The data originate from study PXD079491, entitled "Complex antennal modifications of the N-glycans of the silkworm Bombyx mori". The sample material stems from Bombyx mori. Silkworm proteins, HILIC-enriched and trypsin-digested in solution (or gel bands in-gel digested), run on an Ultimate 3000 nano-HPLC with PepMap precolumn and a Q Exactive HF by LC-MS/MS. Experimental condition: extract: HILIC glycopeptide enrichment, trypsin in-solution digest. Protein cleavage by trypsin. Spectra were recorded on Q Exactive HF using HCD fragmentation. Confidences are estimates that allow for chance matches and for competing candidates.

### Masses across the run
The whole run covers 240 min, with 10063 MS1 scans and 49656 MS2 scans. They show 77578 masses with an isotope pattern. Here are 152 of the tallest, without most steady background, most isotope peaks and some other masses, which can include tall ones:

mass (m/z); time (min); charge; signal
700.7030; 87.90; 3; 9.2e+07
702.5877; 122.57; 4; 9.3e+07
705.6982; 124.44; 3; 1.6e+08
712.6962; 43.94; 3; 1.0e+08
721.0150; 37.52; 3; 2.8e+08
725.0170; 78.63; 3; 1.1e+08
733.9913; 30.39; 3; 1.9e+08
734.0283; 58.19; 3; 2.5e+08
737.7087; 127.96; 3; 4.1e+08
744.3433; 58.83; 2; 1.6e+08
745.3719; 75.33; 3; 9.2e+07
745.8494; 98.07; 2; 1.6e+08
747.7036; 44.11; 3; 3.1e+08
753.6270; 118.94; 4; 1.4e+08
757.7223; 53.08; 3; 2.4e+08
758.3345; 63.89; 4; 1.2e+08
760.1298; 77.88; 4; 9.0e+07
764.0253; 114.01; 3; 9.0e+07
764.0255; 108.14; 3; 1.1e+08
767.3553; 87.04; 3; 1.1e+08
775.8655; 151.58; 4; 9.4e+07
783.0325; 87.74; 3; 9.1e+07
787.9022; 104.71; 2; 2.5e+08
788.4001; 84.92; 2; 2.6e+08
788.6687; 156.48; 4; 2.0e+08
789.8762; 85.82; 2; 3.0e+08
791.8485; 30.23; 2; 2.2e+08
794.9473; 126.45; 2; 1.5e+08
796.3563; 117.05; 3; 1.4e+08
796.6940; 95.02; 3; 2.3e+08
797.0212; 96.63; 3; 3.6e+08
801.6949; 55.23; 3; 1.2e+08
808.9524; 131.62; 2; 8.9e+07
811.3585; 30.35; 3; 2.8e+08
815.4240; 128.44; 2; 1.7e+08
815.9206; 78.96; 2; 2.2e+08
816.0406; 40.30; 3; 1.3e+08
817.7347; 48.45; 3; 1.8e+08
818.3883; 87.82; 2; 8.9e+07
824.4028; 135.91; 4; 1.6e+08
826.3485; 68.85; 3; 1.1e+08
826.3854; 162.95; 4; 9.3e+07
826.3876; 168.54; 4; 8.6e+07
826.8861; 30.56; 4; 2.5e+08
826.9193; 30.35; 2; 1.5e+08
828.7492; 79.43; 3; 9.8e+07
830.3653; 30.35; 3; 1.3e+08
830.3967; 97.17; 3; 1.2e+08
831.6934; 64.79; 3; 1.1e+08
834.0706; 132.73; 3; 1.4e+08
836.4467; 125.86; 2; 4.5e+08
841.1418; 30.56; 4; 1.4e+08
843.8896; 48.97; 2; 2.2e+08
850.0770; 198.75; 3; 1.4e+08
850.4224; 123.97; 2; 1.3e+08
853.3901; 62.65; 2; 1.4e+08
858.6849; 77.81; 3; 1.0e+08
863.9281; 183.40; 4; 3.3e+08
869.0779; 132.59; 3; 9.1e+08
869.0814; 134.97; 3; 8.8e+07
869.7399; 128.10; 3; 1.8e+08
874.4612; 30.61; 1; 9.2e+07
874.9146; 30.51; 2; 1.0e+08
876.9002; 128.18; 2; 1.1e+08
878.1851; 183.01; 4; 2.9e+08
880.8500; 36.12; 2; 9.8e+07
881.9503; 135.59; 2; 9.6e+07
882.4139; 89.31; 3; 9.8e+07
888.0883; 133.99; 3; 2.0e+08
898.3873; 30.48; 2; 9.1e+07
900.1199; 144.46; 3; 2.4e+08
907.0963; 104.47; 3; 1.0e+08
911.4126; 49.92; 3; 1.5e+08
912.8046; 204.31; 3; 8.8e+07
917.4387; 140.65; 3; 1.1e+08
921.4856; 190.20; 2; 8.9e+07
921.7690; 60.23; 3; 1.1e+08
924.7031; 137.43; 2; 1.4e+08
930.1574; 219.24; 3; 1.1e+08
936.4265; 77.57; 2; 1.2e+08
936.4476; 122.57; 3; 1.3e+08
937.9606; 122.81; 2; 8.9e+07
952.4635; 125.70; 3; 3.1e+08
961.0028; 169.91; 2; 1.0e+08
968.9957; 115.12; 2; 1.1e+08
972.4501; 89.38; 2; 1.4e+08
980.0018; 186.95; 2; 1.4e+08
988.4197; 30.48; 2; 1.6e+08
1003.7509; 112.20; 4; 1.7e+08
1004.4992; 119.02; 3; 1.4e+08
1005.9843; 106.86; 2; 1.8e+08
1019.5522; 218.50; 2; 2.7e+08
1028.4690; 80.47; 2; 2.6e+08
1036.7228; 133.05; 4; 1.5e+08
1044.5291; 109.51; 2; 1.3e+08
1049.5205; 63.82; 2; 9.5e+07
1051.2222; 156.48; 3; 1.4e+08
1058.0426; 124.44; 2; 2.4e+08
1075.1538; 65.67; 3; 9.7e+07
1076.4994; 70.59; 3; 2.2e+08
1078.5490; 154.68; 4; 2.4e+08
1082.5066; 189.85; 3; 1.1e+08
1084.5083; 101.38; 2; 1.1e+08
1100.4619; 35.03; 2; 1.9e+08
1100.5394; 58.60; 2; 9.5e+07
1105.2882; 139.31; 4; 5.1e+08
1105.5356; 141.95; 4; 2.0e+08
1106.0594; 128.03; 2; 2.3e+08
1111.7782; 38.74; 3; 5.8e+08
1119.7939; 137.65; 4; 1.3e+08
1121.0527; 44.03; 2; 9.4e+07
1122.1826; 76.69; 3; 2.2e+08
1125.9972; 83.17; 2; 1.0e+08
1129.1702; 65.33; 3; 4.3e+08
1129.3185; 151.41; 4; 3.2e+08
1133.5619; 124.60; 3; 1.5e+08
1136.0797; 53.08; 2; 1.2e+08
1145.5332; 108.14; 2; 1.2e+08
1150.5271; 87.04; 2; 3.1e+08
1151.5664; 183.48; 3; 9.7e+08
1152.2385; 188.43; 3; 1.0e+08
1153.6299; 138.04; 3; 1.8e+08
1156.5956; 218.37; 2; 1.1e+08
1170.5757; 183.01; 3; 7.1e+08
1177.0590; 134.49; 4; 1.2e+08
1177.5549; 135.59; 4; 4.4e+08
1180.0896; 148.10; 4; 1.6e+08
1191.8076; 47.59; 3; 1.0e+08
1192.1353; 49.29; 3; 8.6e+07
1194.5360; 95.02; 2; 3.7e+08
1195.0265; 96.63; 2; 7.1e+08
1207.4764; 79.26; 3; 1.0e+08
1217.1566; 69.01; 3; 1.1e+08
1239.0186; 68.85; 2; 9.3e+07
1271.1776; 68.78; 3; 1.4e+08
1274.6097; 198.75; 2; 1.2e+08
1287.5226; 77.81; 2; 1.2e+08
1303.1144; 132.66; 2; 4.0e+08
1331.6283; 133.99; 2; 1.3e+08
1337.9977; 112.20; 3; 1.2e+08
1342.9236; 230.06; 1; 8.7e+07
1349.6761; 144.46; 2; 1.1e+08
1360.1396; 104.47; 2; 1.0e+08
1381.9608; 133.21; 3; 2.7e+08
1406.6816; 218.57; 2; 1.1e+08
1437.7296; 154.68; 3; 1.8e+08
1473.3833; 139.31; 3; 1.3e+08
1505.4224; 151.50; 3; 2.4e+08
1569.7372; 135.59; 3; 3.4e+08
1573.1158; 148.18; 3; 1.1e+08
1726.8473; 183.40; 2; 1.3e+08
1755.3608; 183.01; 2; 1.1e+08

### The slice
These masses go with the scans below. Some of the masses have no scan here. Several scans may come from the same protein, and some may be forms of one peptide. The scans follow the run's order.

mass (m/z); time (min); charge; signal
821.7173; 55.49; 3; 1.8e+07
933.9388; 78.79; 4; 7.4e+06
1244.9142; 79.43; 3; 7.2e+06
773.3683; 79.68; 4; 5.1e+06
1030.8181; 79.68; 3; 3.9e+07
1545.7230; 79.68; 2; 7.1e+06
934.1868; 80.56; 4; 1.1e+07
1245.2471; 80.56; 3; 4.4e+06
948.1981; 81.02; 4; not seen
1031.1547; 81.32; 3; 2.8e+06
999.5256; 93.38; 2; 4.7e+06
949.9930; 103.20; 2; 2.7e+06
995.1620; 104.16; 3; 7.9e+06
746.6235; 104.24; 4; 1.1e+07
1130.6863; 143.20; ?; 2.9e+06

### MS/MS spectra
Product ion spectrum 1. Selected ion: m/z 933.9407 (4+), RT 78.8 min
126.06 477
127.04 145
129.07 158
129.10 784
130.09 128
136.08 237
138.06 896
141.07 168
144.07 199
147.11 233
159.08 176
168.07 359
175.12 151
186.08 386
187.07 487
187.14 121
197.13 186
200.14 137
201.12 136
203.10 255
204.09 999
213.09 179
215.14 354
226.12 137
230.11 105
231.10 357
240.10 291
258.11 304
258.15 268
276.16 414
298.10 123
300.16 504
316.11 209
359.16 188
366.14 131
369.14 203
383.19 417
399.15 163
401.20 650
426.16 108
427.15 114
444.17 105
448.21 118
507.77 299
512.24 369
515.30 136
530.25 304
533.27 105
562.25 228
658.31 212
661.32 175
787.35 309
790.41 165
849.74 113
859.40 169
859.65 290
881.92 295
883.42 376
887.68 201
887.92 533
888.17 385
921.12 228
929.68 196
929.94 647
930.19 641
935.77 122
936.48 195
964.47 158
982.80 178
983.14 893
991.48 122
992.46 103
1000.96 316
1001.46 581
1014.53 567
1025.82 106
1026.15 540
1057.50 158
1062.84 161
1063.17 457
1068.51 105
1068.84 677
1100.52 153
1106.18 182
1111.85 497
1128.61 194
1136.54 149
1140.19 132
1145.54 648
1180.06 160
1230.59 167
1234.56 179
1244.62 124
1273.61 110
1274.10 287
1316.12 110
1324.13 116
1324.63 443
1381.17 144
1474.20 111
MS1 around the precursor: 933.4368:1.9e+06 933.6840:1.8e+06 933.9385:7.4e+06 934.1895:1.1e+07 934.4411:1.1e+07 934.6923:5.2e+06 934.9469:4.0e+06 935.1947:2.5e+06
Fragment ions:
y1-H2O 129.10
y1-NH3 130.09
y1 147.11
a2 159.08
b2 187.07
internal SAA 230.11
y2-H2O 258.15
y2 276.16
internal EGE-H2O 298.10
b3 300.16
internal EGE 316.11
internal TEQ 359.16
b4-H2O 383.19
b4 401.20
internal EQEG 444.17
y4 448.21
y9^2 507.77
b5-H2O 512.24
b5 530.25
y5 562.25
b6 658.31
y6 661.32
b7 787.35
prec-NH3^4 929.68
prec-NH3^4+i 929.94
prec-NH3^4+2i 930.19
y28^3 982.80
y18^2 1000.96
y18^2+i 1001.46
y9 1014.53
y29^3 1025.82
y30^3 1068.51
y20^2 1100.52
y11 1244.62
y24^2 1273.61
y24^2+i 1274.10
y25^2 1324.13
Possible peptides:
1. ADITEQEGEITSTSAAKPEDVSNDTEPQKVNGDEK 99%
Source protein: RCC1-like domain-containing protein (A0A8R2ARB8)

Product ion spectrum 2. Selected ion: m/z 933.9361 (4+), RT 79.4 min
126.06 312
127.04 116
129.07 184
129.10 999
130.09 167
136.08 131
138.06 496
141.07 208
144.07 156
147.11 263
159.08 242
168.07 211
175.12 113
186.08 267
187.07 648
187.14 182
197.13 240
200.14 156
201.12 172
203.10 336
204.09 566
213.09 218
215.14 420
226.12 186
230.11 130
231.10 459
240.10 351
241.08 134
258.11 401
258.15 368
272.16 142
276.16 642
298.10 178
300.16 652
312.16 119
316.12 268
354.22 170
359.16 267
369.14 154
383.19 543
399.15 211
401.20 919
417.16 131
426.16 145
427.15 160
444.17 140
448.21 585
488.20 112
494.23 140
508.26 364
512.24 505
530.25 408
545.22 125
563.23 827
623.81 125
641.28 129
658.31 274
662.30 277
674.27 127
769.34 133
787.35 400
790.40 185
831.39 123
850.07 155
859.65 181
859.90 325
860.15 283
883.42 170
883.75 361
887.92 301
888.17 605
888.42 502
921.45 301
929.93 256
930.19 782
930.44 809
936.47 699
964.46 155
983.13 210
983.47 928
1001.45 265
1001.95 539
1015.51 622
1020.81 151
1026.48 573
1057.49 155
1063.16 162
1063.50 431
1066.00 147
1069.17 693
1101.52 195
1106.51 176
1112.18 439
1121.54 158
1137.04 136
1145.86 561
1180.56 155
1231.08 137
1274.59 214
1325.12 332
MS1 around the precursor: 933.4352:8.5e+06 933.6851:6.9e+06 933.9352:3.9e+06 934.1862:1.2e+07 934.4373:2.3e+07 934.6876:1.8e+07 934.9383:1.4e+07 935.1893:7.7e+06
The same precursor as scan 1. Recurring here: scan 1's b3, b4, b5, b6, b7, y1, y2 and y4.
Fragment ions:
y1-H2O 129.10
y1-NH3 130.09
y1 147.11
a2 159.08
b2 187.07
internal SAA 230.11
y2-H2O 258.15
a3 272.16
y2 276.16
internal EGE-H2O 298.10
b3 300.16
internal EGE 316.12
internal PQK 354.22
internal TEQ 359.16
b4-H2O 383.19
b4 401.20
internal EQEG 444.17
y4 448.21
internal TEQE 488.20
b5-H2O 512.24
b5 530.25
y5-NH3 545.22
b6-NH3 641.28
b6 658.31
b7-H2O 769.34
b7 787.35
b22-H2O^2 1121.54
Possible peptides:
1. ADITEQEGEITSTSAAKPEDVSNDTEPQKVNGDEK 90%
Source protein: RCC1-like domain-containing protein (A0A8R2ARB8)

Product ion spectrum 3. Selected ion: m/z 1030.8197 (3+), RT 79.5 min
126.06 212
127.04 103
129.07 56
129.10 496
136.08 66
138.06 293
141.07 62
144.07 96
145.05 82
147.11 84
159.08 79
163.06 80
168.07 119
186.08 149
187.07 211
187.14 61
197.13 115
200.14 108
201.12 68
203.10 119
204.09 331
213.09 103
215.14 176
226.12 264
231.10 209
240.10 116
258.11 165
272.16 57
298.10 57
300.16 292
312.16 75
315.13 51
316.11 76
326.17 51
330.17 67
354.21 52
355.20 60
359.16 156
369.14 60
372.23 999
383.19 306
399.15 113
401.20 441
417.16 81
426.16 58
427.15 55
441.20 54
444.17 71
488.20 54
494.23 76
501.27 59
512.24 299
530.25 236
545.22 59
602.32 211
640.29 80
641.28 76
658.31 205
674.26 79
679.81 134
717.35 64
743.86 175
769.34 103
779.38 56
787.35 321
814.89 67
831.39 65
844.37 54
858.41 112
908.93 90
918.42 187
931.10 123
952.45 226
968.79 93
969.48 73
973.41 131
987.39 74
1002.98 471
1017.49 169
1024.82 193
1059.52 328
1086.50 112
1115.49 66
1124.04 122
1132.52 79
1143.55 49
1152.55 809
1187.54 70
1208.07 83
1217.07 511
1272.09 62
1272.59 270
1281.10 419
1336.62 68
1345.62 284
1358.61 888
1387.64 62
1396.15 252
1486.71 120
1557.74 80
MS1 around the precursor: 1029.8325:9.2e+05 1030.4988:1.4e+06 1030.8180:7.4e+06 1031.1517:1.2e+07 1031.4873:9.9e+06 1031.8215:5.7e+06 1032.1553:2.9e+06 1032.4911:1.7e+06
Compared with scan 2, the neutral mass is about 642.28 Da lighter. Shared peaks include scan 2's b2, b3, b4, b5, b6, b7 and y1.
Fragment ions:
y1-H2O 129.10
y1 147.11
a2 159.08
b2 187.07
internal IT-CO 187.14
internal IT-H2O 197.13
internal AK 200.14
internal TE-CO 203.10
internal TE-H2O 213.09
internal IT 215.14
internal PQ 226.12
internal TE 231.10
internal EQ-H2O 240.10
internal EQ 258.11
a3 272.16
internal EGE-H2O 298.10
b3 300.16
internal DIT-H2O 312.16
internal QEG 315.13
internal EGE 316.11
internal DIT 330.17
y3-H2O 354.21
y3-NH3 355.20
internal TEQ 359.16
y3 372.23
b4-H2O 383.19
b4 401.20
internal PEDV 441.20
internal EQEG 444.17
internal TEQE 488.20
y4 501.27
b5-H2O 512.24
b5 530.25
y5 602.32
b6-H2O 640.29
b6-NH3 641.28
b6 658.31
y12^2 679.81
y6 717.35
y13^2 743.86
b7-H2O 769.34
y14^2 779.38
b7 787.35
y15^2 814.89
y7 831.39
b8 844.37
y16^2 858.41
y17^2 908.93
y8 918.42
y26^3 931.10
y18^2 952.45
y27^3 968.79
b9 973.41
y19^2 1002.98
y9 1017.49
prec-H2O^3 1024.82
y20^2 1059.52
b10 1086.50
y10-NH3 1115.49
y21^2 1124.04
y10 1132.52
y22-H2O^2 1143.55
y22^2 1152.55
b11 1187.54
y23-H2O^2 1208.07
y23^2 1217.07
y24-H2O^2 1272.09
y24-NH3^2 1272.59
y24^2 1281.10
y25-H2O^2 1336.62
y25^2 1345.62
y12 1358.61
y26-NH3^2 1387.64
y26^2 1396.15
y13 1486.71
y14 1557.74
Possible peptides:
1. ADITEQEGEITSTSAAKPEDVSNDTEPQK 99%
Source protein: RCC1-like domain-containing protein (A0A8R2ARB8)

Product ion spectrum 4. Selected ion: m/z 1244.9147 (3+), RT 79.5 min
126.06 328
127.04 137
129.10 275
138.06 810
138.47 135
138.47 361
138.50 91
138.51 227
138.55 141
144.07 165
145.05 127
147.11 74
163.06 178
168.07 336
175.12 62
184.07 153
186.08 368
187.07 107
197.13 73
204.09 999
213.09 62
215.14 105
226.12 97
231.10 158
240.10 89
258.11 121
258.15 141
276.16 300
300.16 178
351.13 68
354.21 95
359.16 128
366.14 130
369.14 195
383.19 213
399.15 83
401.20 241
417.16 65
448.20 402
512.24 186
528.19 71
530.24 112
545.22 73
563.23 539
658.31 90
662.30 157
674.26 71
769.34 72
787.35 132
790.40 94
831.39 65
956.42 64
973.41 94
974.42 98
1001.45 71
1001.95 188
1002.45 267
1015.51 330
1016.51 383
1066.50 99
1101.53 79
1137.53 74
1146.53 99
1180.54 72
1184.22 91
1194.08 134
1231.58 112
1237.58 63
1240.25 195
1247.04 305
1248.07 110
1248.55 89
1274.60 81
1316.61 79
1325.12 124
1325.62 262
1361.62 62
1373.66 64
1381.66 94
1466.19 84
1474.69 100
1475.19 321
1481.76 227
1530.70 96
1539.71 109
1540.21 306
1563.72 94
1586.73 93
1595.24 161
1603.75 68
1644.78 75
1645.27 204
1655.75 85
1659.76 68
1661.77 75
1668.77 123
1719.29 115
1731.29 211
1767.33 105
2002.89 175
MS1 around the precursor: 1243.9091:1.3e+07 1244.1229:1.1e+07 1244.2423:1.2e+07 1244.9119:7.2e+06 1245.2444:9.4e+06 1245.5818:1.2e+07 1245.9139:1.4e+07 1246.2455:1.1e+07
The same neutral mass as scan 2, at another charge and at about the same time. Shared peaks include scan 2's b3, b4, b5, b6, b7, y1, y2 and y4.
Fragment ions:
y1-H2O 129.10
y1 147.11
b2 187.07
y2-H2O 258.15
y2 276.16
b3 300.16
b4-H2O 383.19
b4 401.20
y4 448.20
b5-H2O 512.24
b5 530.24
y5-NH3 545.22
b6 658.31
b7-H2O 769.34
b7 787.35
b9 973.41
b9+i 974.42
b16-H2O 1586.73
Possible peptides:
1. ADITEQEGEITSTSAAKPEDVSNDTEPQKVNGDEK 90%
Source protein: RCC1-like domain-containing protein (A0A8R2ARB8)

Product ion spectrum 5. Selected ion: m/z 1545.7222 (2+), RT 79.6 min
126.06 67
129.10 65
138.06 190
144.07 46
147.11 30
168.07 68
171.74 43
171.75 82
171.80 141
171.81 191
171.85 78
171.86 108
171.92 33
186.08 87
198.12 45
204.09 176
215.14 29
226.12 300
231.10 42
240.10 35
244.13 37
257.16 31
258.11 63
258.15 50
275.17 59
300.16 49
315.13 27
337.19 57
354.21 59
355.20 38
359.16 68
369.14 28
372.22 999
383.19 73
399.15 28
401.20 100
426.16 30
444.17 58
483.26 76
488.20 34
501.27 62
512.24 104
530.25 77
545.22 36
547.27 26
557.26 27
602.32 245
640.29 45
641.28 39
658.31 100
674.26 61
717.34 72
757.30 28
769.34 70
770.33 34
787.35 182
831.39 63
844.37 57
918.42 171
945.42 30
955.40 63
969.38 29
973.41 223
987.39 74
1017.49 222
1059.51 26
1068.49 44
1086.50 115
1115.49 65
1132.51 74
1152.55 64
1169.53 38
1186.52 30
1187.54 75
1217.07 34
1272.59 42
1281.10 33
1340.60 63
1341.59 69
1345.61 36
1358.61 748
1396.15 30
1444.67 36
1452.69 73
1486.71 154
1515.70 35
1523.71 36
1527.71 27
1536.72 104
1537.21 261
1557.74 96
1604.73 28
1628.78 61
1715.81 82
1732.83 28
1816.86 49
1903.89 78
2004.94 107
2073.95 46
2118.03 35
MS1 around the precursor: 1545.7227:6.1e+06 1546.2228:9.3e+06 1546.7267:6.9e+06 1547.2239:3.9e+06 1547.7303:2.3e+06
Same neutral mass as scan 3, at another charge and at about the same time. Recurring here: scan 3's y13, y14, y20^2, y22^2, y23^2, y24^2, y25^2 and y26^2.
Fragment ions:
y1-H2O 129.10
y1 147.11
internal PQ-CO 198.12
internal IT 215.14
internal PQ 226.12
internal TE 231.10
internal EQ-H2O 240.10
y2-H2O 257.16
internal EQ 258.11
y2-NH3 258.15
y2 275.17
b3 300.16
internal QEG 315.13
y3-H2O 354.21
y3-NH3 355.20
internal TEQ 359.16
y3 372.22
b4-H2O 383.19
b4 401.20
internal EQEG 444.17
y4-H2O 483.26
internal TEQE 488.20
y4 501.27
b5-H2O 512.24
b5 530.25
y5 602.32
b6-H2O 640.29
b6-NH3 641.28
b6 658.31
y6 717.34
b7-H2O 769.34
b7-NH3 770.33
b7 787.35
y7 831.39
b8 844.37
y8 918.42
a9 945.42
b9-H2O 955.40
b9 973.41
y9 1017.49
y20^2 1059.51
b10-H2O 1068.49
b10 1086.50
y10-NH3 1115.49
y10 1132.51
y22^2 1152.55
b11-H2O 1169.53
b11 1187.54
y23^2 1217.07
y24-NH3^2 1272.59
y24^2 1281.10
y12-H2O 1340.60
y12-NH3 1341.59
y25^2 1345.61
y12 1358.61
y26^2 1396.15
y27^2 1452.69
y13 1486.71
b15-H2O 1515.70
prec-H2O^2 1536.72
prec-NH3^2 1537.21
y14 1557.74
b16 1604.73
y15 1628.78
y16 1715.81
b17 1732.83
y17 1816.86
y18 1903.89
y19 2004.94
b20 2073.95
y20 2118.03
Possible peptides:
1. ADITEQEGEITSTSAAKPEDVSNDTEPQK 99%
Source protein: RCC1-like domain-containing protein (A0A8R2ARB8)

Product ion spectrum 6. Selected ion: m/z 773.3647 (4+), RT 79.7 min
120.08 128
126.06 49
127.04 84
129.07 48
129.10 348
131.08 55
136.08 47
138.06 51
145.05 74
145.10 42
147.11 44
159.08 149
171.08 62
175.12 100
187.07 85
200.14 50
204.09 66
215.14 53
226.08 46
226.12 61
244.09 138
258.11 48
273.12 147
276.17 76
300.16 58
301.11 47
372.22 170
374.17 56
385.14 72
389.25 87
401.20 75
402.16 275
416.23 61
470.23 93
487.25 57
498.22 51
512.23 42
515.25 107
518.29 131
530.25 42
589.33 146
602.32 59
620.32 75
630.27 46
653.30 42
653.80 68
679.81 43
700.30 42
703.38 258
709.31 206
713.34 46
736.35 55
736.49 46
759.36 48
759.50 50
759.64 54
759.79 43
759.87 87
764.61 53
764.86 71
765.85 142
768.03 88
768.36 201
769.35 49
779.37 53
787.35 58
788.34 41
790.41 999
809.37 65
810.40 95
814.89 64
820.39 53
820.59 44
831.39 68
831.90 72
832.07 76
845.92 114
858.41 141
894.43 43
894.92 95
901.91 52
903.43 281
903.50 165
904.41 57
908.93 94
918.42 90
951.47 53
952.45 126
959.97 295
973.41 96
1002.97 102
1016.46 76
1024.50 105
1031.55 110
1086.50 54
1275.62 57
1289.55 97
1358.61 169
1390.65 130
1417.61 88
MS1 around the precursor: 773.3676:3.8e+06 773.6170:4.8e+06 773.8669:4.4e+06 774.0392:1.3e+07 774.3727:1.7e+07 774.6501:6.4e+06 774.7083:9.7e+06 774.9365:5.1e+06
Same neutral mass as scan 5, in a different charge state and at about the same time. Shared peaks include scan 5's b9, b10, y1, y3, y5, y7, y8 and y12.
Fragment ions:
y1-H2O 129.10
y1 147.11
a2 159.08
b2 187.07
b3 300.16
y3 372.22
b4 401.20
b5-H2O 512.23
b5 530.25
y5 602.32
y12^2 679.81
a7 759.36
y14^2 779.37
b7 787.35
y15^2 814.89
y7 831.39
y16^2 858.41
y17^2 908.93
y8 918.42
y18^2 952.45
b9 973.41
y19^2 1002.97
b10 1086.50
y12 1358.61
Possible peptides:
1. ADITEQEGEITSTSAAKPEDVSNDTEPQK 99%
Source protein: RCC1-like domain-containing protein (A0A8R2ARB8)
Apparently also in the isolation window: TGNEIDATKDDEQISNAEITR, charge 3, m/z 774.04; its peaks: y1 175.12, b3 273.12, y2 276.17, y3 389.25, b4 402.16, b5 515.25, y4 518.29, y5 589.33, b6 630.27, y6 703.38, y7 790.41, y9 1031.55, y11 1275.62, b12 1289.55, y12 1390.65, b13 1417.61

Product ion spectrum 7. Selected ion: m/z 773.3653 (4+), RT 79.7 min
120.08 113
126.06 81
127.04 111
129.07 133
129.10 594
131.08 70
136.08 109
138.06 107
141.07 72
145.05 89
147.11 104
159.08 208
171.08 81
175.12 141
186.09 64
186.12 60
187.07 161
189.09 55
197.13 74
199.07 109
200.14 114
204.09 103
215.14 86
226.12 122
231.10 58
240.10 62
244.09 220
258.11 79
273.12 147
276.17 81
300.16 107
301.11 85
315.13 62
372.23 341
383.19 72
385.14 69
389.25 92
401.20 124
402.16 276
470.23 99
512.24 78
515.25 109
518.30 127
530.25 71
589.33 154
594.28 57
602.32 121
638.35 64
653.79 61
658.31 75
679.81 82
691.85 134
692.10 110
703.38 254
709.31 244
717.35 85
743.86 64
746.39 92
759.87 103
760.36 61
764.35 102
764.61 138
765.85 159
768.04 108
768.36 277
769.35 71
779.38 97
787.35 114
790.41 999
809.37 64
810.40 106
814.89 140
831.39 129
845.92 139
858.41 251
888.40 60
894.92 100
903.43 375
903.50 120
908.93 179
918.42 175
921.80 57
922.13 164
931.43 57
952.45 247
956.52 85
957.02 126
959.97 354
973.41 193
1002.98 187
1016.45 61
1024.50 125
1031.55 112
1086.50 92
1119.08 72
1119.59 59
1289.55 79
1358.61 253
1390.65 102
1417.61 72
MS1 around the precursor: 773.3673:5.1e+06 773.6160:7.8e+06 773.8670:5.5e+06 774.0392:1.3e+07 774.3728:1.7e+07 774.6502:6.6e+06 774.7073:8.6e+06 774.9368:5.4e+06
Same neutral mass as scan 5, in a different charge state and at about the same time. Shared peaks include scan 5's b10, y1, y3, y5, y6, y7, y8 and y12.
Fragment ions:
y1-H2O 129.10
y1 147.11
a2 159.08
b2 187.07
b3 300.16
internal QEG 315.13
y3 372.23
b4-H2O 383.19
b4 401.20
internal KPED 470.23
b5-H2O 512.24
b5 530.25
y5 602.32
b6 658.31
y12^2 679.81
y6 717.35
y13^2 743.86
y14^2 779.38
b7 787.35
y15^2 814.89
y7 831.39
y16^2 858.41
y17^2 908.93
y8 918.42
y18^2 952.45
b9 973.41
y19^2 1002.98
b10 1086.50
y12 1358.61
Possible peptides:
1. ADITEQEGEITSTSAAKPEDVSNDTEPQK 99%
Source protein: RCC1-like domain-containing protein (A0A8R2ARB8)
Apparently also in the isolation window: TGNEIDATKDDEQISNAEITR, charge 3, m/z 774.04; its peaks: y1 175.12, b3 273.12, y2 276.17, y3 389.25, b4 402.16, b5 515.25, y4 518.30, y5 589.33, y6 703.38, y7 790.41, y9 1031.55, b12 1289.55, y12 1390.65, b13 1417.61

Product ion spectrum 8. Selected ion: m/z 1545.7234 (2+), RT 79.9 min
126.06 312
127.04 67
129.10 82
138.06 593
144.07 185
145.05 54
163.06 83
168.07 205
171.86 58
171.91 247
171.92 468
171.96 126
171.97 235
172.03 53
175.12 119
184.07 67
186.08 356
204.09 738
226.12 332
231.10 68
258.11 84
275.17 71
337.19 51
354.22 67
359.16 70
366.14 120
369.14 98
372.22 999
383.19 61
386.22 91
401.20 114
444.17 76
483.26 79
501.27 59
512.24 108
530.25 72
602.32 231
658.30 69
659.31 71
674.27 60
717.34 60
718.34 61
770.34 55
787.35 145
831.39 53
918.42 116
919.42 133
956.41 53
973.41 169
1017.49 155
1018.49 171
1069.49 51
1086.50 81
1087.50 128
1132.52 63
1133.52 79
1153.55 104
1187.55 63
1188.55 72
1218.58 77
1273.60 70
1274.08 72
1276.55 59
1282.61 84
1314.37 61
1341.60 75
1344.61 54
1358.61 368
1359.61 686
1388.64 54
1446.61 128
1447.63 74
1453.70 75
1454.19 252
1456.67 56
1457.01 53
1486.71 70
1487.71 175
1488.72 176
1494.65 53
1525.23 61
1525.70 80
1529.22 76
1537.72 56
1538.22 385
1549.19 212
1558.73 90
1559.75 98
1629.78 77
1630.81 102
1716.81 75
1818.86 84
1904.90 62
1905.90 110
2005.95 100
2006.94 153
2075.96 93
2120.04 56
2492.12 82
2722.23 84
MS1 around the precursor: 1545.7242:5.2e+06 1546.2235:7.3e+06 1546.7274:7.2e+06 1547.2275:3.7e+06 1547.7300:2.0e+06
The same neutral mass as scan 7, at another charge and at about the same time. Shared peaks include that scan's b9, b10, y3, y5, y6, y7, y8 and y12.
Fragment ions:
y1-H2O 129.10
y2 275.17
y3-H2O 354.22
internal TEQ 359.16
y3 372.22
b4-H2O 383.19
b4 401.20
internal EQEG 444.17
y4-H2O 483.26
y4 501.27
b5-H2O 512.24
b5 530.25
y5 602.32
b6 658.30
y6 717.34
b7 787.35
y7 831.39
y8 918.42
y8+i 919.42
b9 973.41
y9 1017.49
y9+i 1018.49
b10 1086.50
y10 1132.52
y10+i 1133.52
b11 1187.55
b11+i 1188.55
y12 1358.61
y13 1486.71
Possible peptides:
1. ADITEQEGEITSTSAAKPEDVSNDTEPQK 99%
Source protein: RCC1-like domain-containing protein (A0A8R2ARB8)

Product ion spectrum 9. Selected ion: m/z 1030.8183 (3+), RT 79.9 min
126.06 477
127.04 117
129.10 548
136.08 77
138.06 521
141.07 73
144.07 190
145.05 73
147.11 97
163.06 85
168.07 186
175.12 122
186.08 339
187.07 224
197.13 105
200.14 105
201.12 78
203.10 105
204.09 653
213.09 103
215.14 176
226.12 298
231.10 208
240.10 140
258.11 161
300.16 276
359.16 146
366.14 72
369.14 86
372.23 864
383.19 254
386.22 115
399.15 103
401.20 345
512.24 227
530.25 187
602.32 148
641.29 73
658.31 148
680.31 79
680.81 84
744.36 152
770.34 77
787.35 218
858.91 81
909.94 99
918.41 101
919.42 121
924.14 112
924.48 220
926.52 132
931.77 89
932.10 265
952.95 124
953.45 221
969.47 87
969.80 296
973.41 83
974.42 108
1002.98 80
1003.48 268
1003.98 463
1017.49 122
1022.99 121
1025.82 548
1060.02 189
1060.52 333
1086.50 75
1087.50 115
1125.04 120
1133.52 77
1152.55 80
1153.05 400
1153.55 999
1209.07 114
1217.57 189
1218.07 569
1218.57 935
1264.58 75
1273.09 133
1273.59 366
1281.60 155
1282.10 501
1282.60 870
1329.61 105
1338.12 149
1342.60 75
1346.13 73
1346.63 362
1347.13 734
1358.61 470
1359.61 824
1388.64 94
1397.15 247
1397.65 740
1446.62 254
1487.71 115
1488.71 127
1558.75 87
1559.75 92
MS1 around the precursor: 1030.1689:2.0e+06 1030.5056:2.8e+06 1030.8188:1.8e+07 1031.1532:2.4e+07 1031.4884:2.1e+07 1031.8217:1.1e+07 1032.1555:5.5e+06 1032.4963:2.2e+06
Same neutral mass as scan 8, at another charge and at about the same time. The peaks in common include that scan's b7, b9, b10, y3, y5, y8, y9 and y12.
Fragment ions:
y1-H2O 129.10
y1 147.11
b2 187.07
b3 300.16
y3 372.23
b4-H2O 383.19
b4 401.20
b5-H2O 512.24
b5 530.25
y5 602.32
b6 658.31
b7 787.35
y8 918.41
b9 973.41
y19^2 1002.98
y9 1017.49
b10 1086.50
y22^2 1152.55
y12 1358.61
Possible peptides:
1. ADITEQEGEITSTSAAKPEDVSNDTEPQK 99%
Source protein: RCC1-like domain-containing protein (A0A8R2ARB8)

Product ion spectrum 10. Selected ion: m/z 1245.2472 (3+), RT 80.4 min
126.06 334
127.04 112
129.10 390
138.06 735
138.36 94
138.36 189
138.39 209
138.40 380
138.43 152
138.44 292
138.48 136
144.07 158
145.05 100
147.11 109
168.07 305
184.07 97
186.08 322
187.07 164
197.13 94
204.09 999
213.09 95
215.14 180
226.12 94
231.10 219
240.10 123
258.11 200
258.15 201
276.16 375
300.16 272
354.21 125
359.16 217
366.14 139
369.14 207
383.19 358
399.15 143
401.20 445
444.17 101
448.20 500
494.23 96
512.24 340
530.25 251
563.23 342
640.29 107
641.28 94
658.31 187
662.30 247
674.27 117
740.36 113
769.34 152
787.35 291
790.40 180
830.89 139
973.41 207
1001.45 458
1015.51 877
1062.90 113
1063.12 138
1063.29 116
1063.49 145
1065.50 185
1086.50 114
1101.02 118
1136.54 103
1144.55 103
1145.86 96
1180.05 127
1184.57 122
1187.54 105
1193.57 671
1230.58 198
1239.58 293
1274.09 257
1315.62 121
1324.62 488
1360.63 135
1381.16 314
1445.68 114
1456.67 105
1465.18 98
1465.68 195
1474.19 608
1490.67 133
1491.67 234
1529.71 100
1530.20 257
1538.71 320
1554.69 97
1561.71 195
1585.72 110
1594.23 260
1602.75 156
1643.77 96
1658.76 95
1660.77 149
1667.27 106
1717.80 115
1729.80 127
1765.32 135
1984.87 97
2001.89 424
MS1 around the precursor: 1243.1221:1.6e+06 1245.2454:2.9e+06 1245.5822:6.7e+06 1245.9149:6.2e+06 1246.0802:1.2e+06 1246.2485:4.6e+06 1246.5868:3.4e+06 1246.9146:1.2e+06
Relative to scan 1, the neutral mass is about 0.99 Da heavier. The peaks in common include that scan's b3, b4, b5, b6, b7, y1, y2 and y4. Shifted by that mass, divided by the ion's charge: that scan's y5 to 563.23, y6 to 662.30, y9 to 1015.51, y18^2 to 1001.45, y20^2 to 1101.02.
Fragment ions:
y1-H2O 129.10
y1 147.11
b2 187.07
internal IT-H2O 197.13
internal TE-H2O 213.09
internal IT 215.14
internal PQ 226.12
internal TE 231.10
internal EQ-H2O 240.10
internal EQ 258.11
y2-H2O 258.15
y2 276.16
b3 300.16
internal PQK 354.21
internal TEQ 359.16
b4-H2O 383.19
b4 401.20
internal EQEG 444.17
y4 448.20
b5-H2O 512.24
b5 530.25
y5 563.23
b6-H2O 640.29
b6-NH3 641.28
b6 658.31
y6 662.30
b7-H2O 769.34
b7 787.35
y7 790.40
y15^2 830.89
b9 973.41
y18^2 1001.45
y9 1015.51
y19^2 1065.50
b10 1086.50
y20^2 1101.02
y21^2 1136.54
y10 1144.55
y22^2 1180.05
b11 1187.54
y23^2 1230.58
prec-NH3^3 1239.58
y24^2 1274.09
y25-H2O^2 1315.62
y25^2 1324.62
y12 1360.63
y26^2 1381.16
y27^2 1445.68
y13-H2O 1456.67
y28-H2O^2 1465.18
y28-NH3^2 1465.68
y28^2 1474.19
y29-H2O^2 1529.71
y29-NH3^2 1530.20
y29^2 1538.71
y14 1561.71
y30-NH3^2 1594.23
y30^2 1602.75
b31^2 1643.77
y31-NH3^2 1658.76
y15 1660.77
y31^2 1667.27
y32^2 1717.80
b33^2 1729.80
y33-H2O^2 1765.32
y18-NH3 1984.87
y18 2001.89
Possible peptides:
1. ADITEQEGEITSTSAAKPEDVSNDTEPQKVN(+0.98)GDEK 99%
Source protein: RCC1-like domain-containing protein (A0A8R2ARB8)

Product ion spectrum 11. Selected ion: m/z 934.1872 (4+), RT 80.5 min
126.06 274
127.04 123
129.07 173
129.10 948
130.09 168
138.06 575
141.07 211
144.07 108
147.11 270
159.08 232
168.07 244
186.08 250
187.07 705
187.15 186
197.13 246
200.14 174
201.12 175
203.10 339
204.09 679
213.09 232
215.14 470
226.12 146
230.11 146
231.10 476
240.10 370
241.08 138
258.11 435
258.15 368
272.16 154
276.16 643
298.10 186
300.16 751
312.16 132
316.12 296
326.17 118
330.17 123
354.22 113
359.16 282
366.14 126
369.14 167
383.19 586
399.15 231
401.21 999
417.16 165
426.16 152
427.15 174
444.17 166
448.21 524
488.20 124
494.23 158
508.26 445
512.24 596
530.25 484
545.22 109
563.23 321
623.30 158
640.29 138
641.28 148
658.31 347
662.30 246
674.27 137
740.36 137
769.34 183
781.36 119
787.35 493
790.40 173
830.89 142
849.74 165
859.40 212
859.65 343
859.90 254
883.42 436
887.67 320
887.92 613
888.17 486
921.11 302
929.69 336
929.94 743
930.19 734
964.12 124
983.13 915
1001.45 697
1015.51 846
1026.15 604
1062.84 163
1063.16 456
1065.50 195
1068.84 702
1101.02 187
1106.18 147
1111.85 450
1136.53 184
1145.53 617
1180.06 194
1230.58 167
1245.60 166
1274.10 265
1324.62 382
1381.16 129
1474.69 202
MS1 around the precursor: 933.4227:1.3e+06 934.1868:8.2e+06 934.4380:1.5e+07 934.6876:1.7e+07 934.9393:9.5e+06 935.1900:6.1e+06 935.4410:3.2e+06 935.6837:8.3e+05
The same neutral mass as scan 10, at another charge and at about the same time. Recurring here: that scan's y19^2, y20^2, y21^2, y22^2, y23^2, y24^2, y25^2 and y26^2.
Fragment ions:
y1-H2O 129.10
y1-NH3 130.09
y1 147.11
a2 159.08
b2 187.07
internal IT-CO 187.15
internal IT-H2O 197.13
internal AK 200.14
internal TE-CO 203.10
internal TE-H2O 213.09
internal IT 215.14
internal PQ 226.12
internal SAA 230.11
internal TE 231.10
internal EQ-H2O 240.10
internal EQ 258.11
y2-H2O 258.15
a3 272.16
y2 276.16
internal EGE-H2O 298.10
b3 300.16
internal DIT-H2O 312.16
internal EGE 316.12
internal DIT 330.17
internal PQK 354.22
internal TEQ 359.16
b4-H2O 383.19
b4 401.21
internal EQEG 444.17
y4 448.21
internal TEQE 488.20
y9^2 508.26
b5-H2O 512.24
b5 530.25
y5-H2O 545.22
y5 563.23
y11^2 623.30
b6-H2O 640.29
b6-NH3 641.28
b6 658.31
y6 662.30
b7-H2O 769.34
y14^2 781.36
b7 787.35
y7 790.40
y15^2 830.89
y24^3 849.74
y32^4 859.40
y32^4+i 859.65
y32^4+2i 859.90
y25^3 883.42
y33^4 887.67
y33^4+i 887.92
y33^4+2i 888.17
y26^3 921.11
prec-H2O^4 929.69
prec-NH3^4 929.94
prec-NH3^4+i 930.19
y27^3 964.12
y28^3 983.13
y18^2 1001.45
y9 1015.51
y29^3 1026.15
y19^2 1065.50
y30^3 1068.84
y20^2 1101.02
y31^3 1111.85
y21^2 1136.53
y32^3 1145.53
y22^2 1180.06
y23^2 1230.58
y11 1245.60
y24^2 1274.10
y25^2 1324.62
y26^2 1381.16
Possible peptides:
1. ADITEQEGEITSTSAAKPEDVSNDTEPQKVN(+0.98)GDEK 99%
Source protein: RCC1-like domain-containing protein (A0A8R2ARB8)

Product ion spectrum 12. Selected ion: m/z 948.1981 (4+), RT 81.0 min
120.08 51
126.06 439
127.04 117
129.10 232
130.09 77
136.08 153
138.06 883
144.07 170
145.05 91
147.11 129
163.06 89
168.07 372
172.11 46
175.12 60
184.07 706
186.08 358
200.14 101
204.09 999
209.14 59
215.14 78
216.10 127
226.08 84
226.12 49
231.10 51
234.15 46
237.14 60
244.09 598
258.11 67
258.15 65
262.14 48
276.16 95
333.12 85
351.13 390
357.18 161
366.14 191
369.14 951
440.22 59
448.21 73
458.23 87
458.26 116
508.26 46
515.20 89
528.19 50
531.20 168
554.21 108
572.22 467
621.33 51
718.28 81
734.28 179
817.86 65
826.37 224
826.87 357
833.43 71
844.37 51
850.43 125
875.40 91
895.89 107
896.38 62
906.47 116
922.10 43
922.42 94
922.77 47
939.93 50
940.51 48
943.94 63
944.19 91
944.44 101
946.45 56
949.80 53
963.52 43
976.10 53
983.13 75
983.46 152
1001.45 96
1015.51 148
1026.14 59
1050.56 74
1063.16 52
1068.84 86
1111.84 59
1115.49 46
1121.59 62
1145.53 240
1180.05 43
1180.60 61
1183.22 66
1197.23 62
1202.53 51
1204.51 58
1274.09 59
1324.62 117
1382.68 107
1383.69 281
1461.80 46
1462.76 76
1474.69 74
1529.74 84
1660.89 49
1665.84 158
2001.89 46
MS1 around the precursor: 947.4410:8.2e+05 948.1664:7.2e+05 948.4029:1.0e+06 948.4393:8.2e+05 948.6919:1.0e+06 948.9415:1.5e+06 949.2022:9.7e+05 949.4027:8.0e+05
Fragment ions:
y1-H2O 129.10
y1-NH3 130.09
y1 147.11
a2 216.10
b2-H2O 226.08
b2 244.09
y2-H2O 258.15
y2 276.16
b3 357.18
b4-H2O 440.22
y4 448.21
b4 458.23
b7 844.37
Possible peptides:
1. (+57.02)-ADITEQEGEITSTSAAKPEDVSNDTEPQKVNGDEK 35%
Source protein: RCC1-like domain-containing protein (A0A8R2ARB8), if the peptide is right

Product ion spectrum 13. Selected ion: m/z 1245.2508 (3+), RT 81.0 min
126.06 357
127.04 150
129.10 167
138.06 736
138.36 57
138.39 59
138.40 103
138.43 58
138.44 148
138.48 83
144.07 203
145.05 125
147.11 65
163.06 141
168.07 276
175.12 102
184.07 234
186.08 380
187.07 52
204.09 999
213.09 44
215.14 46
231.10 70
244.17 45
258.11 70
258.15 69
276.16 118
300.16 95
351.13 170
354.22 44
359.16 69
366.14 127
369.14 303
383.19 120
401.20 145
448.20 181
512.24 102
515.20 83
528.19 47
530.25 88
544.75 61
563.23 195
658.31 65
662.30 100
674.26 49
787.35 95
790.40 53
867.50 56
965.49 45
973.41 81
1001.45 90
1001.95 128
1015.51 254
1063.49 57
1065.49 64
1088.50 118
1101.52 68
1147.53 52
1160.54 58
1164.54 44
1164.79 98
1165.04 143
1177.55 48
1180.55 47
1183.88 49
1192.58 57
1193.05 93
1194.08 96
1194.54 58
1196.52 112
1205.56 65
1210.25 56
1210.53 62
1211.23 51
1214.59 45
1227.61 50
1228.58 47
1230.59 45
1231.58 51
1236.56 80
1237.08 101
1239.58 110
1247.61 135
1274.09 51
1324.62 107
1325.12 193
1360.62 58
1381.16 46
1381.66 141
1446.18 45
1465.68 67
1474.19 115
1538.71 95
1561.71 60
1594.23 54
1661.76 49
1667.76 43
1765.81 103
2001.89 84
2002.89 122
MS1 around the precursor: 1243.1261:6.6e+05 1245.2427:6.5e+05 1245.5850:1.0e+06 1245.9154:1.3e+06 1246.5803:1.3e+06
Same precursor as scan 10. Shared peaks include scan 10's y18^2, y19^2, y23^2, y24^2, y25^2, y26^2, y28^2 and y29^2.
Fragment ions:
y1-H2O 129.10
y1 147.11
b2 187.07
y2-H2O 258.15
y2 276.16
b3 300.16
internal PQK 354.22
internal TEQ 359.16
b4-H2O 383.19
b4 401.20
y4 448.20
b5-H2O 512.24
b5 530.25
y5 563.23
b6 658.31
y6 662.30
b7 787.35
y7 790.40
b9 973.41
y18^2 1001.45
y18^2+i 1001.95
y9 1015.51
y19^2 1065.49
y11-NH3 1228.58
y23^2 1230.59
b24-NH3^2 1236.56
prec-NH3^3 1239.58
y24^2 1274.09
y25^2 1324.62
y25^2+i 1325.12
y12 1360.62
y26^2 1381.16
y26^2+i 1381.66
y28-NH3^2 1465.68
y28^2 1474.19
y29^2 1538.71
y14 1561.71
y30-NH3^2 1594.23
y33-NH3^2 1765.81
y18 2001.89
y18+i 2002.89
Possible peptides:
1. ADITEQEGEITSTSAAKPEDVSNDTEPQKVN(+0.98)GDEK 99%
Source protein: RCC1-like domain-containing protein (A0A8R2ARB8)

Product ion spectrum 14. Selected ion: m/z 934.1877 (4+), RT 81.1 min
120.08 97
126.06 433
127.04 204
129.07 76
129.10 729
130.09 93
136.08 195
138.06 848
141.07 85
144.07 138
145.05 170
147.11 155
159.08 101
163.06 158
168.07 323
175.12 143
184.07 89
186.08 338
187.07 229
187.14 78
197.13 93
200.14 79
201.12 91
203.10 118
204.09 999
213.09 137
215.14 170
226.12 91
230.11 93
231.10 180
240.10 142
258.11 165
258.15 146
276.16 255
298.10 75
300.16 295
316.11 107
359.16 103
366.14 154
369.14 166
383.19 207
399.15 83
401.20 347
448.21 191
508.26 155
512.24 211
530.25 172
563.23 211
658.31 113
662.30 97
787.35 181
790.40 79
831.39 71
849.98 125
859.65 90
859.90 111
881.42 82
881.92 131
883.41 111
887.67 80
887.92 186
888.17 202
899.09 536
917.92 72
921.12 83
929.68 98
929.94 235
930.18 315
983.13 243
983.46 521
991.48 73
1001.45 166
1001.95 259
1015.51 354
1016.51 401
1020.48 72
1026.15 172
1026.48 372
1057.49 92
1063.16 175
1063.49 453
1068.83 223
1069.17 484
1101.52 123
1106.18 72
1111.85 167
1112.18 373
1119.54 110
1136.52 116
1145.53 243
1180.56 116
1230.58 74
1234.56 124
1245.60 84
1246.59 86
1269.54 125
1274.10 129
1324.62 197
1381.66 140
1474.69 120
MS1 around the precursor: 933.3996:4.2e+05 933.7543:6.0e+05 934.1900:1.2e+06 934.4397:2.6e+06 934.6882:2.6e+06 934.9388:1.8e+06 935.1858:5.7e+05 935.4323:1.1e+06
Same neutral mass as scan 10, in a different charge state. The peaks in common include that scan's y5, y6, y7, y9, y18^2, y23^2, y24^2 and y25^2.
Fragment ions:
y1-H2O 129.10
y1-NH3 130.09
y1 147.11
a2 159.08
b2 187.07
internal SAA 230.11
y2-H2O 258.15
y2 276.16
internal EGE-H2O 298.10
b3 300.16
internal EGE 316.11
internal TEQ 359.16
b4-H2O 383.19
b4 401.20
y4 448.21
y9^2 508.26
b5-H2O 512.24
b5 530.25
y5 563.23
b6 658.31
y6 662.30
b7 787.35
y7 790.40
y25^3 883.41
y33^4 887.67
y33^4+i 887.92
y33^4+2i 888.17
y26^3 921.12
prec-H2O^4 929.68
prec-NH3^4 929.94
prec-NH3^4+i 930.18
y28^3 983.13
y28^3+i 983.46
y18^2 1001.45
y18^2+i 1001.95
y9 1015.51
y9+i 1016.51
y29^3 1026.15
y29^3+i 1026.48
y30^3 1068.83
y30^3+i 1069.17
y31^3 1111.85
y31^3+i 1112.18
y32^3 1145.53
y23^2 1230.58
y11 1245.60
y24^2 1274.10
y25^2 1324.62
Possible peptides:
1. ADITEQEGEITSTSAAKPEDVSNDTEPQKVN(+0.98)GDEK 99%
Source protein: RCC1-like domain-containing protein (A0A8R2ARB8)

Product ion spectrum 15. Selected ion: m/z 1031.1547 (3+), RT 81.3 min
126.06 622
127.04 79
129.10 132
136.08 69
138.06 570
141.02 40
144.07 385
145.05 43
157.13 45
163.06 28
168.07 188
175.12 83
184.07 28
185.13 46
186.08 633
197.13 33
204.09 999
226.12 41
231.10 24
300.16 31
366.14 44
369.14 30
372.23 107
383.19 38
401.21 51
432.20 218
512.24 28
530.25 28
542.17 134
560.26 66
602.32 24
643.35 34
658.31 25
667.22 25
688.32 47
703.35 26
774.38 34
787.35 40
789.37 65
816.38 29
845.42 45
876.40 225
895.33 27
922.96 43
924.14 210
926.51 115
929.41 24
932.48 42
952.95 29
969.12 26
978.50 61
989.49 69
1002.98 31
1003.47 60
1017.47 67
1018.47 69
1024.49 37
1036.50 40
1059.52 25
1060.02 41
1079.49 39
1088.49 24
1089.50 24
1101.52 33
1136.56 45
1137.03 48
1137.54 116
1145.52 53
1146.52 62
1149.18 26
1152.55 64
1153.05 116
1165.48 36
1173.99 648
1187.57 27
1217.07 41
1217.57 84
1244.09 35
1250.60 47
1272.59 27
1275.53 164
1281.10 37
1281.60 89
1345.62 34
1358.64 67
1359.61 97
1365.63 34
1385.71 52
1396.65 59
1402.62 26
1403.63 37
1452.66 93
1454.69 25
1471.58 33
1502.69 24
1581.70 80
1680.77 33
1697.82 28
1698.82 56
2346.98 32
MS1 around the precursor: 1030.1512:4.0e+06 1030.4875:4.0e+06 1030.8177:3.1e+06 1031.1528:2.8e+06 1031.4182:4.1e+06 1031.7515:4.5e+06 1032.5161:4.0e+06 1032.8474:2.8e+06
Against scan 3, the neutral mass is about 1.01 Da heavier. Recurring here: scan 3's b3, b4, b5, b6, b7, b11, y3 and y5. Moved by the same mass, divided by the ion's charge: that scan's y12 to 1359.61, y18^2 to 952.95, y19^2 to 1003.47, y20^2 to 1060.02, y22^2 to 1153.05.
Fragment ions:
y1-H2O 129.10
b3 300.16
y3 372.23
b4-H2O 383.19
b4 401.21
b5-H2O 512.24
b5 530.25
y5 602.32
b6 658.31
b7 787.35
y18^2 952.95
y27^3 969.12
y19^2 1003.47
y9 1018.47
y20^2 1060.02
y22^2 1153.05
b11 1187.57
y23^2 1217.57
y24-H2O^2 1272.59
y24^2 1281.60
y12 1359.61
y26^2 1396.65
y16-H2O 1698.82
Possible peptides:
1. ADITEQEGEITSTSAAKPEDVSN(+0.98)DTEPQK 80%
Source protein: RCC1-like domain-containing protein (A0A8R2ARB8), if the peptide is right

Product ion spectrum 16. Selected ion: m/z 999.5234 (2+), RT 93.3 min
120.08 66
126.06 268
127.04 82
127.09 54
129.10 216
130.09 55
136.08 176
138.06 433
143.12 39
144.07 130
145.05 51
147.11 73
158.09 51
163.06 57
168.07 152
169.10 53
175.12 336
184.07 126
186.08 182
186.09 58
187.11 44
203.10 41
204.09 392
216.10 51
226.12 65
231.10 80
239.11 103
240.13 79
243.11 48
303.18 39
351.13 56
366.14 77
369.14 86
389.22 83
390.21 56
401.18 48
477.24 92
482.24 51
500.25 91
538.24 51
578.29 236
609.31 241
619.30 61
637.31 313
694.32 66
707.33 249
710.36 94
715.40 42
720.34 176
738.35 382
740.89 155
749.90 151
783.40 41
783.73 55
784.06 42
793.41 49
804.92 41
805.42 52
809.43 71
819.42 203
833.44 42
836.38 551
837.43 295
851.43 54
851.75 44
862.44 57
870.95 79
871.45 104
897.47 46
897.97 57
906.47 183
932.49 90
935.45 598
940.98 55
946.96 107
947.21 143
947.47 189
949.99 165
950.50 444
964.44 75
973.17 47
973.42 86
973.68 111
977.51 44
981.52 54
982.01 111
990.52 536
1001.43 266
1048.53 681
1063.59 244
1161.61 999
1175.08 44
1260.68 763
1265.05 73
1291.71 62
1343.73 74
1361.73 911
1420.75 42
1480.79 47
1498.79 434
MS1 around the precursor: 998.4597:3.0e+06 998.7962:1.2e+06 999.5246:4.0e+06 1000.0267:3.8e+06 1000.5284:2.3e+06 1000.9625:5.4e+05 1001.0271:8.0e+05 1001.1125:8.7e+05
Fragment ions:
y1-NH3 158.09
b2-H2O 169.10
y1 175.12
internal GQ 186.09
b2 187.11
internal ET-CO 203.10
internal SQ 216.10
internal ET 231.10
internal HT 239.11
b3-H2O 240.13
internal GGQ 243.11
y2 303.18
y3 390.21
y4 477.24
b6-H2O 482.24
b6 500.25
y5 578.29
a7 609.31
b7-H2O 619.30
b7 637.31
y6 707.33
a8 710.36
b8-H2O 720.34
b8 738.35
y13-H2O^2 740.89
y13^2 749.90
b16^2 804.92
y14-NH3^2 805.42
b9-H2O 819.42
y15-H2O^2 833.44
y7 836.38
y16-NH3^2 862.44
y16^2 870.95
y16^2+i 871.45
y17-H2O^2 897.47
y17-H2O^2+i 897.97
y17^2 906.47
b10-H2O 932.49
y8 935.45
y18-H2O^2 940.98
y18^2 949.99
b10 950.50
prec-H2O^2 990.52
y9 1048.53
b11 1063.59
y10 1161.61
y11 1260.68
b13 1291.71
y12-H2O 1343.73
y12 1361.73
b14 1420.75
y13-H2O 1480.79
y13 1498.79
Possible peptides:
1. VSAGGQHTVLLVEETSSQR 99%
Source protein: RCC1-like domain-containing protein (A0A8R2ARB8)

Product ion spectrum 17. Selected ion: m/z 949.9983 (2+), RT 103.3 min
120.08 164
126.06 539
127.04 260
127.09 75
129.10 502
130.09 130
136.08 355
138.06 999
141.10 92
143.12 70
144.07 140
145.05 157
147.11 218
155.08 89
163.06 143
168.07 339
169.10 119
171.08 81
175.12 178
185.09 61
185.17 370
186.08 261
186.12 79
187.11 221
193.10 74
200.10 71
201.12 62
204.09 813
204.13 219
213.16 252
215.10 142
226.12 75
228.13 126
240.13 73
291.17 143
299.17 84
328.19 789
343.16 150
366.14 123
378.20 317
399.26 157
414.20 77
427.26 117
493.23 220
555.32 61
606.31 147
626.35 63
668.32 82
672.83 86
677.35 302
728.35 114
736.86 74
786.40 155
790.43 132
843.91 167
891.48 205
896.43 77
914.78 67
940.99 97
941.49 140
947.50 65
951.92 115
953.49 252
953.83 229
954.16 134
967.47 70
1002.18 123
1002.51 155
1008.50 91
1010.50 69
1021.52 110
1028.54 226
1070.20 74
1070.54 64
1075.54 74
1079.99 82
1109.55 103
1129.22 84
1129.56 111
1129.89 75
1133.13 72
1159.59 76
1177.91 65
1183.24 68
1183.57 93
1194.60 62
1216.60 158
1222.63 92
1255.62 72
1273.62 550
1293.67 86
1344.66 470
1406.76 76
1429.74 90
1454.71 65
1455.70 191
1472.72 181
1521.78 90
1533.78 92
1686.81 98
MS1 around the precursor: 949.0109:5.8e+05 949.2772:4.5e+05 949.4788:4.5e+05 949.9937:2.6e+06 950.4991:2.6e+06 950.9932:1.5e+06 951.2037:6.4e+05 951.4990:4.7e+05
Fragment ions:
y1-H2O 129.10
y1-NH3 130.09
y1 147.11
a2 185.17
y2-H2O 186.12
y2-NH3 187.11
internal QA 200.10
y2 204.13
b2 213.16
internal VD 215.10
internal VQ 228.13
y3 291.17
internal VQA 299.17
b3 328.19
internal DVQ 343.16
y4 378.20
a4 399.26
internal DVQA 414.20
b4 427.26
y5 493.23
b5 555.32
y6 606.31
b6 626.35
y14^2 672.83
y7 677.35
y15-NH3^2 728.35
y15^2 736.86
y16^2 786.40
y8 790.43
y17^2 843.91
y9 891.48
prec-H2O^2 940.99
prec-H2O^2+i 941.49
b10 1008.50
y10 1028.54
b11 1109.55
y11 1159.59
y12 1216.60
b12 1222.63
y13-H2O 1255.62
y13 1273.62
b13 1293.67
y14 1344.66
b14 1406.76
y15-H2O 1454.71
y15-NH3 1455.70
y15 1472.72
b15 1521.78
y17 1686.81
Possible peptides:
1. IVDVQAGGMHTIALDSSGK 99%
Source protein: RCC1-like domain-containing protein (A0A8R2ARB8)

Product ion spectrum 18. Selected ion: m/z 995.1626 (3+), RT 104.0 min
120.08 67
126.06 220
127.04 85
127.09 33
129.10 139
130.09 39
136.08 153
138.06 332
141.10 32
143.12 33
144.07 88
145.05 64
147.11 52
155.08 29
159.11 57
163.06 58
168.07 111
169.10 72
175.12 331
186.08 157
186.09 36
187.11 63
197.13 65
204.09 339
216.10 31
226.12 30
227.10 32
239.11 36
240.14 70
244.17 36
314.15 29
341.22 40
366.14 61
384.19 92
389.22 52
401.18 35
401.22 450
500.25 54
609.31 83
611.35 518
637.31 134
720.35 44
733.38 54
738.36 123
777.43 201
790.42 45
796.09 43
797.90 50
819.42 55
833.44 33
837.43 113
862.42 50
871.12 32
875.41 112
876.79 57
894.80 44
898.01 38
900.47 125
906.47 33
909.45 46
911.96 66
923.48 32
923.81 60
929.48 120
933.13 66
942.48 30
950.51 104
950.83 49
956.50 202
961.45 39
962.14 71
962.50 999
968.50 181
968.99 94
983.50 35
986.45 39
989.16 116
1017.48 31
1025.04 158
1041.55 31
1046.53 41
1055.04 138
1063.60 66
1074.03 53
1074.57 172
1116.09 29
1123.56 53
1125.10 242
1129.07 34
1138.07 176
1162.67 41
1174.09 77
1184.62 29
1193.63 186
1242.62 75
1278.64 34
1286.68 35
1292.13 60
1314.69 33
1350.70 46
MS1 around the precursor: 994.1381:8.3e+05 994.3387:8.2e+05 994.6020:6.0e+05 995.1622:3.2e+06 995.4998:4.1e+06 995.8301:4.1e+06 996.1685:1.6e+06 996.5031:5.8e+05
Compared with scan 16, this peptide measures about 985.43 Da heavier. Recurring here: that scan's b2, b6, b7, b8, b10, b11 and y1. Shifted by that mass, divided by the ion's charge: that scan's y13^2 to 1242.62 (y21^2 here).
Fragment ions:
a2 159.11
b2-H2O 169.10
y1 175.12
internal GQ 186.09
b2 187.11
internal SQ 216.10
internal EP 227.10
internal HT 239.11
b3-H2O 240.14
internal AGGQ 314.15
y3-NH3 384.19
y7-H3PO4^2 389.22
y3 401.22
b6 500.25
a7 609.31
y5 611.35
b7 637.31
b8-H2O 720.35
y13-H3PO4^2 733.38
b8 738.36
y7-H3PO4 777.43
y14-H3PO4^2 797.90
b9-H2O 819.42
b9 837.43
y15-H3PO4^2 862.42
y7 875.41
y8-H3PO4 906.47
y24^3 909.45
y16-H3PO4^2 911.96
y25^3 933.13
b10 950.51
prec-H3PO4^3 962.50
y17-H3PO4^2 968.50
prec-H2O^3 989.16
y17^2 1017.48
y18-H3PO4^2 1025.04
b20-NH3^2 1046.53
b20^2 1055.04
b11 1063.60
y18^2 1074.03
y19-H3PO4^2 1074.57
y19^2 1123.56
y20-H3PO4^2 1125.10
b22-H3PO4^2 1138.07
b12 1162.67
y20^2 1174.09
y21-H3PO4^2 1193.63
y21^2 1242.62
b24^2 1292.13
y24-H3PO4^2 1314.69
Possible peptides:
1. VSAGGQHTVLLVEETSSQREPS(+79.97)PIPER 99%
Source protein: RCC1-like domain-containing protein (A0A8R2ARB8)

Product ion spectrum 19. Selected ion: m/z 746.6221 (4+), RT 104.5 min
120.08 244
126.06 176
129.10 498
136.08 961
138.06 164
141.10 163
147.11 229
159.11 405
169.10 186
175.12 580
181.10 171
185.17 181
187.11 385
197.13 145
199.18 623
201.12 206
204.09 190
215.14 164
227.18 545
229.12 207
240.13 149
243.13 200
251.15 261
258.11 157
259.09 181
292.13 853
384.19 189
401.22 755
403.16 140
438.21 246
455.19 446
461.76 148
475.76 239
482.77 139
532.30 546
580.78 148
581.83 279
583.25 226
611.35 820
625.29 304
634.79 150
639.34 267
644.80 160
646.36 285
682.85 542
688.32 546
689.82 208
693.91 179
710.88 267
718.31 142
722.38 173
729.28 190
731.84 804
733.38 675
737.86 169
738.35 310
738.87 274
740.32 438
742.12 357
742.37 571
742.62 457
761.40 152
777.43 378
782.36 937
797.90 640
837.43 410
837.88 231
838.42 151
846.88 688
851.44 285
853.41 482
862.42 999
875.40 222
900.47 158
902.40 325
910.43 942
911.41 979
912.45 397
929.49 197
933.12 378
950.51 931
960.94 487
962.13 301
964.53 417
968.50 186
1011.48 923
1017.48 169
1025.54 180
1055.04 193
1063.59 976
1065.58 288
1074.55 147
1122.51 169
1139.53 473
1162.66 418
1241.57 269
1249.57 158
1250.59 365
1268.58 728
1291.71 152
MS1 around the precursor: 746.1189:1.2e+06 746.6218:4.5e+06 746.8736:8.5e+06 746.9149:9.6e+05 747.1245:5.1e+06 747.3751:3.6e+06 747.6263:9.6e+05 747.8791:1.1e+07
Same neutral mass as scan 18, in a different charge state. Shared peaks include that scan's b12, b20^2, y1, y3, y5, y7, y17^2 and y25^3.
Fragment ions:
a2 159.11
b2-H2O 169.10
y1 175.12
b2 187.11
internal LL-CO 199.18
internal TV 201.12
internal LL 227.18
internal VE 229.12
b3-H2O 240.13
internal EE 259.09
y3-NH3 384.19
y3 401.22
y7^2 438.21
b10^2 475.76
b11^2 532.30
y9^2 580.78
b12^2 581.83
y5 611.35
y11-H3PO4^2 639.34
y10^2 644.80
b13^2 646.36
y12-H3PO4^2 682.85
y11^2 688.32
b14^2 710.88
y12^2 731.84
y13-H3PO4^2 733.38
b8 738.35
prec-H2O^4 742.12
prec-NH3^4 742.37
prec-NH3^4+i 742.62
b15^2 761.40
y7-H3PO4 777.43
y13^2 782.36
y14-H3PO4^2 797.90
b9 837.43
y14-H2O^2 837.88
y14^2 846.88
y15-H3PO4^2 862.42
y7 875.40
y15-H2O^2 902.40
y15^2 911.41
y25^3 933.12
b10 950.51
y16^2 960.94
y26^3 962.13
y17-H3PO4^2 968.50
y17^2 1017.48
b20^2 1055.04
b11 1063.59
b12 1162.66
b13 1291.71
Possible peptides:
1. VSAGGQHTVLLVEETSSQREPS(+79.97)PIPER 99%
Source protein: RCC1-like domain-containing protein (A0A8R2ARB8)

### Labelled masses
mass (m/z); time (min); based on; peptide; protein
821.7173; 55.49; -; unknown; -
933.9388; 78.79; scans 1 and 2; ADITEQEGEITSTSAAKPEDVSNDTEPQKVNGDEK; RCC1-like domain-containing protein (A0A8R2ARB8)
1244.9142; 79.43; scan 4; ADITEQEGEITSTSAAKPEDVSNDTEPQKVNGDEK; RCC1-like domain-containing protein (A0A8R2ARB8)
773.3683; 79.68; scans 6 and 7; ADITEQEGEITSTSAAKPEDVSNDTEPQK; RCC1-like domain-containing protein (A0A8R2ARB8)
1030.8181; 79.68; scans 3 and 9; ADITEQEGEITSTSAAKPEDVSNDTEPQK; RCC1-like domain-containing protein (A0A8R2ARB8)
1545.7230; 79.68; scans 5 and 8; ADITEQEGEITSTSAAKPEDVSNDTEPQK; RCC1-like domain-containing protein (A0A8R2ARB8)
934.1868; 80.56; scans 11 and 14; ADITEQEGEITSTSAAKPEDVSNDTEPQKVN(+0.98)GDEK; RCC1-like domain-containing protein (A0A8R2ARB8)
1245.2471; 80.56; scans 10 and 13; ADITEQEGEITSTSAAKPEDVSNDTEPQKVN(+0.98)GDEK; RCC1-like domain-containing protein (A0A8R2ARB8)
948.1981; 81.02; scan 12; (+57.02)-ADITEQEGEITSTSAAKPEDVSNDTEPQKVNGDEK (only a guess); RCC1-like domain-containing protein (A0A8R2ARB8), if the peptide is right
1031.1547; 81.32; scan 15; ADITEQEGEITSTSAAKPEDVSN(+0.98)DTEPQK (uncertain); RCC1-like domain-containing protein (A0A8R2ARB8), if the peptide is right
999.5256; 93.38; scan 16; VSAGGQHTVLLVEETSSQR; RCC1-like domain-containing protein (A0A8R2ARB8)
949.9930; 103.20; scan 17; IVDVQAGGMHTIALDSSGK; RCC1-like domain-containing protein (A0A8R2ARB8)
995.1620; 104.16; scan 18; VSAGGQHTVLLVEETSSQREPS(+79.97)PIPER; RCC1-like domain-containing protein (A0A8R2ARB8)
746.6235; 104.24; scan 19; VSAGGQHTVLLVEETSSQREPS(+79.97)PIPER; RCC1-like domain-containing protein (A0A8R2ARB8)
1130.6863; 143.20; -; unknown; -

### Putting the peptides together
- Scans 1, 2, 3, 4, 5, 6, 7, 8, 9, 10, 11, 13, 14, 16, 17, 18 and 19: 5 peptides of RCC1-like domain-containing protein (A0A8R2ARB8). These scans cover residues 79-97, 415-441 and 461-495 of its 552 residues. Scans 12 and 15 may belong here too.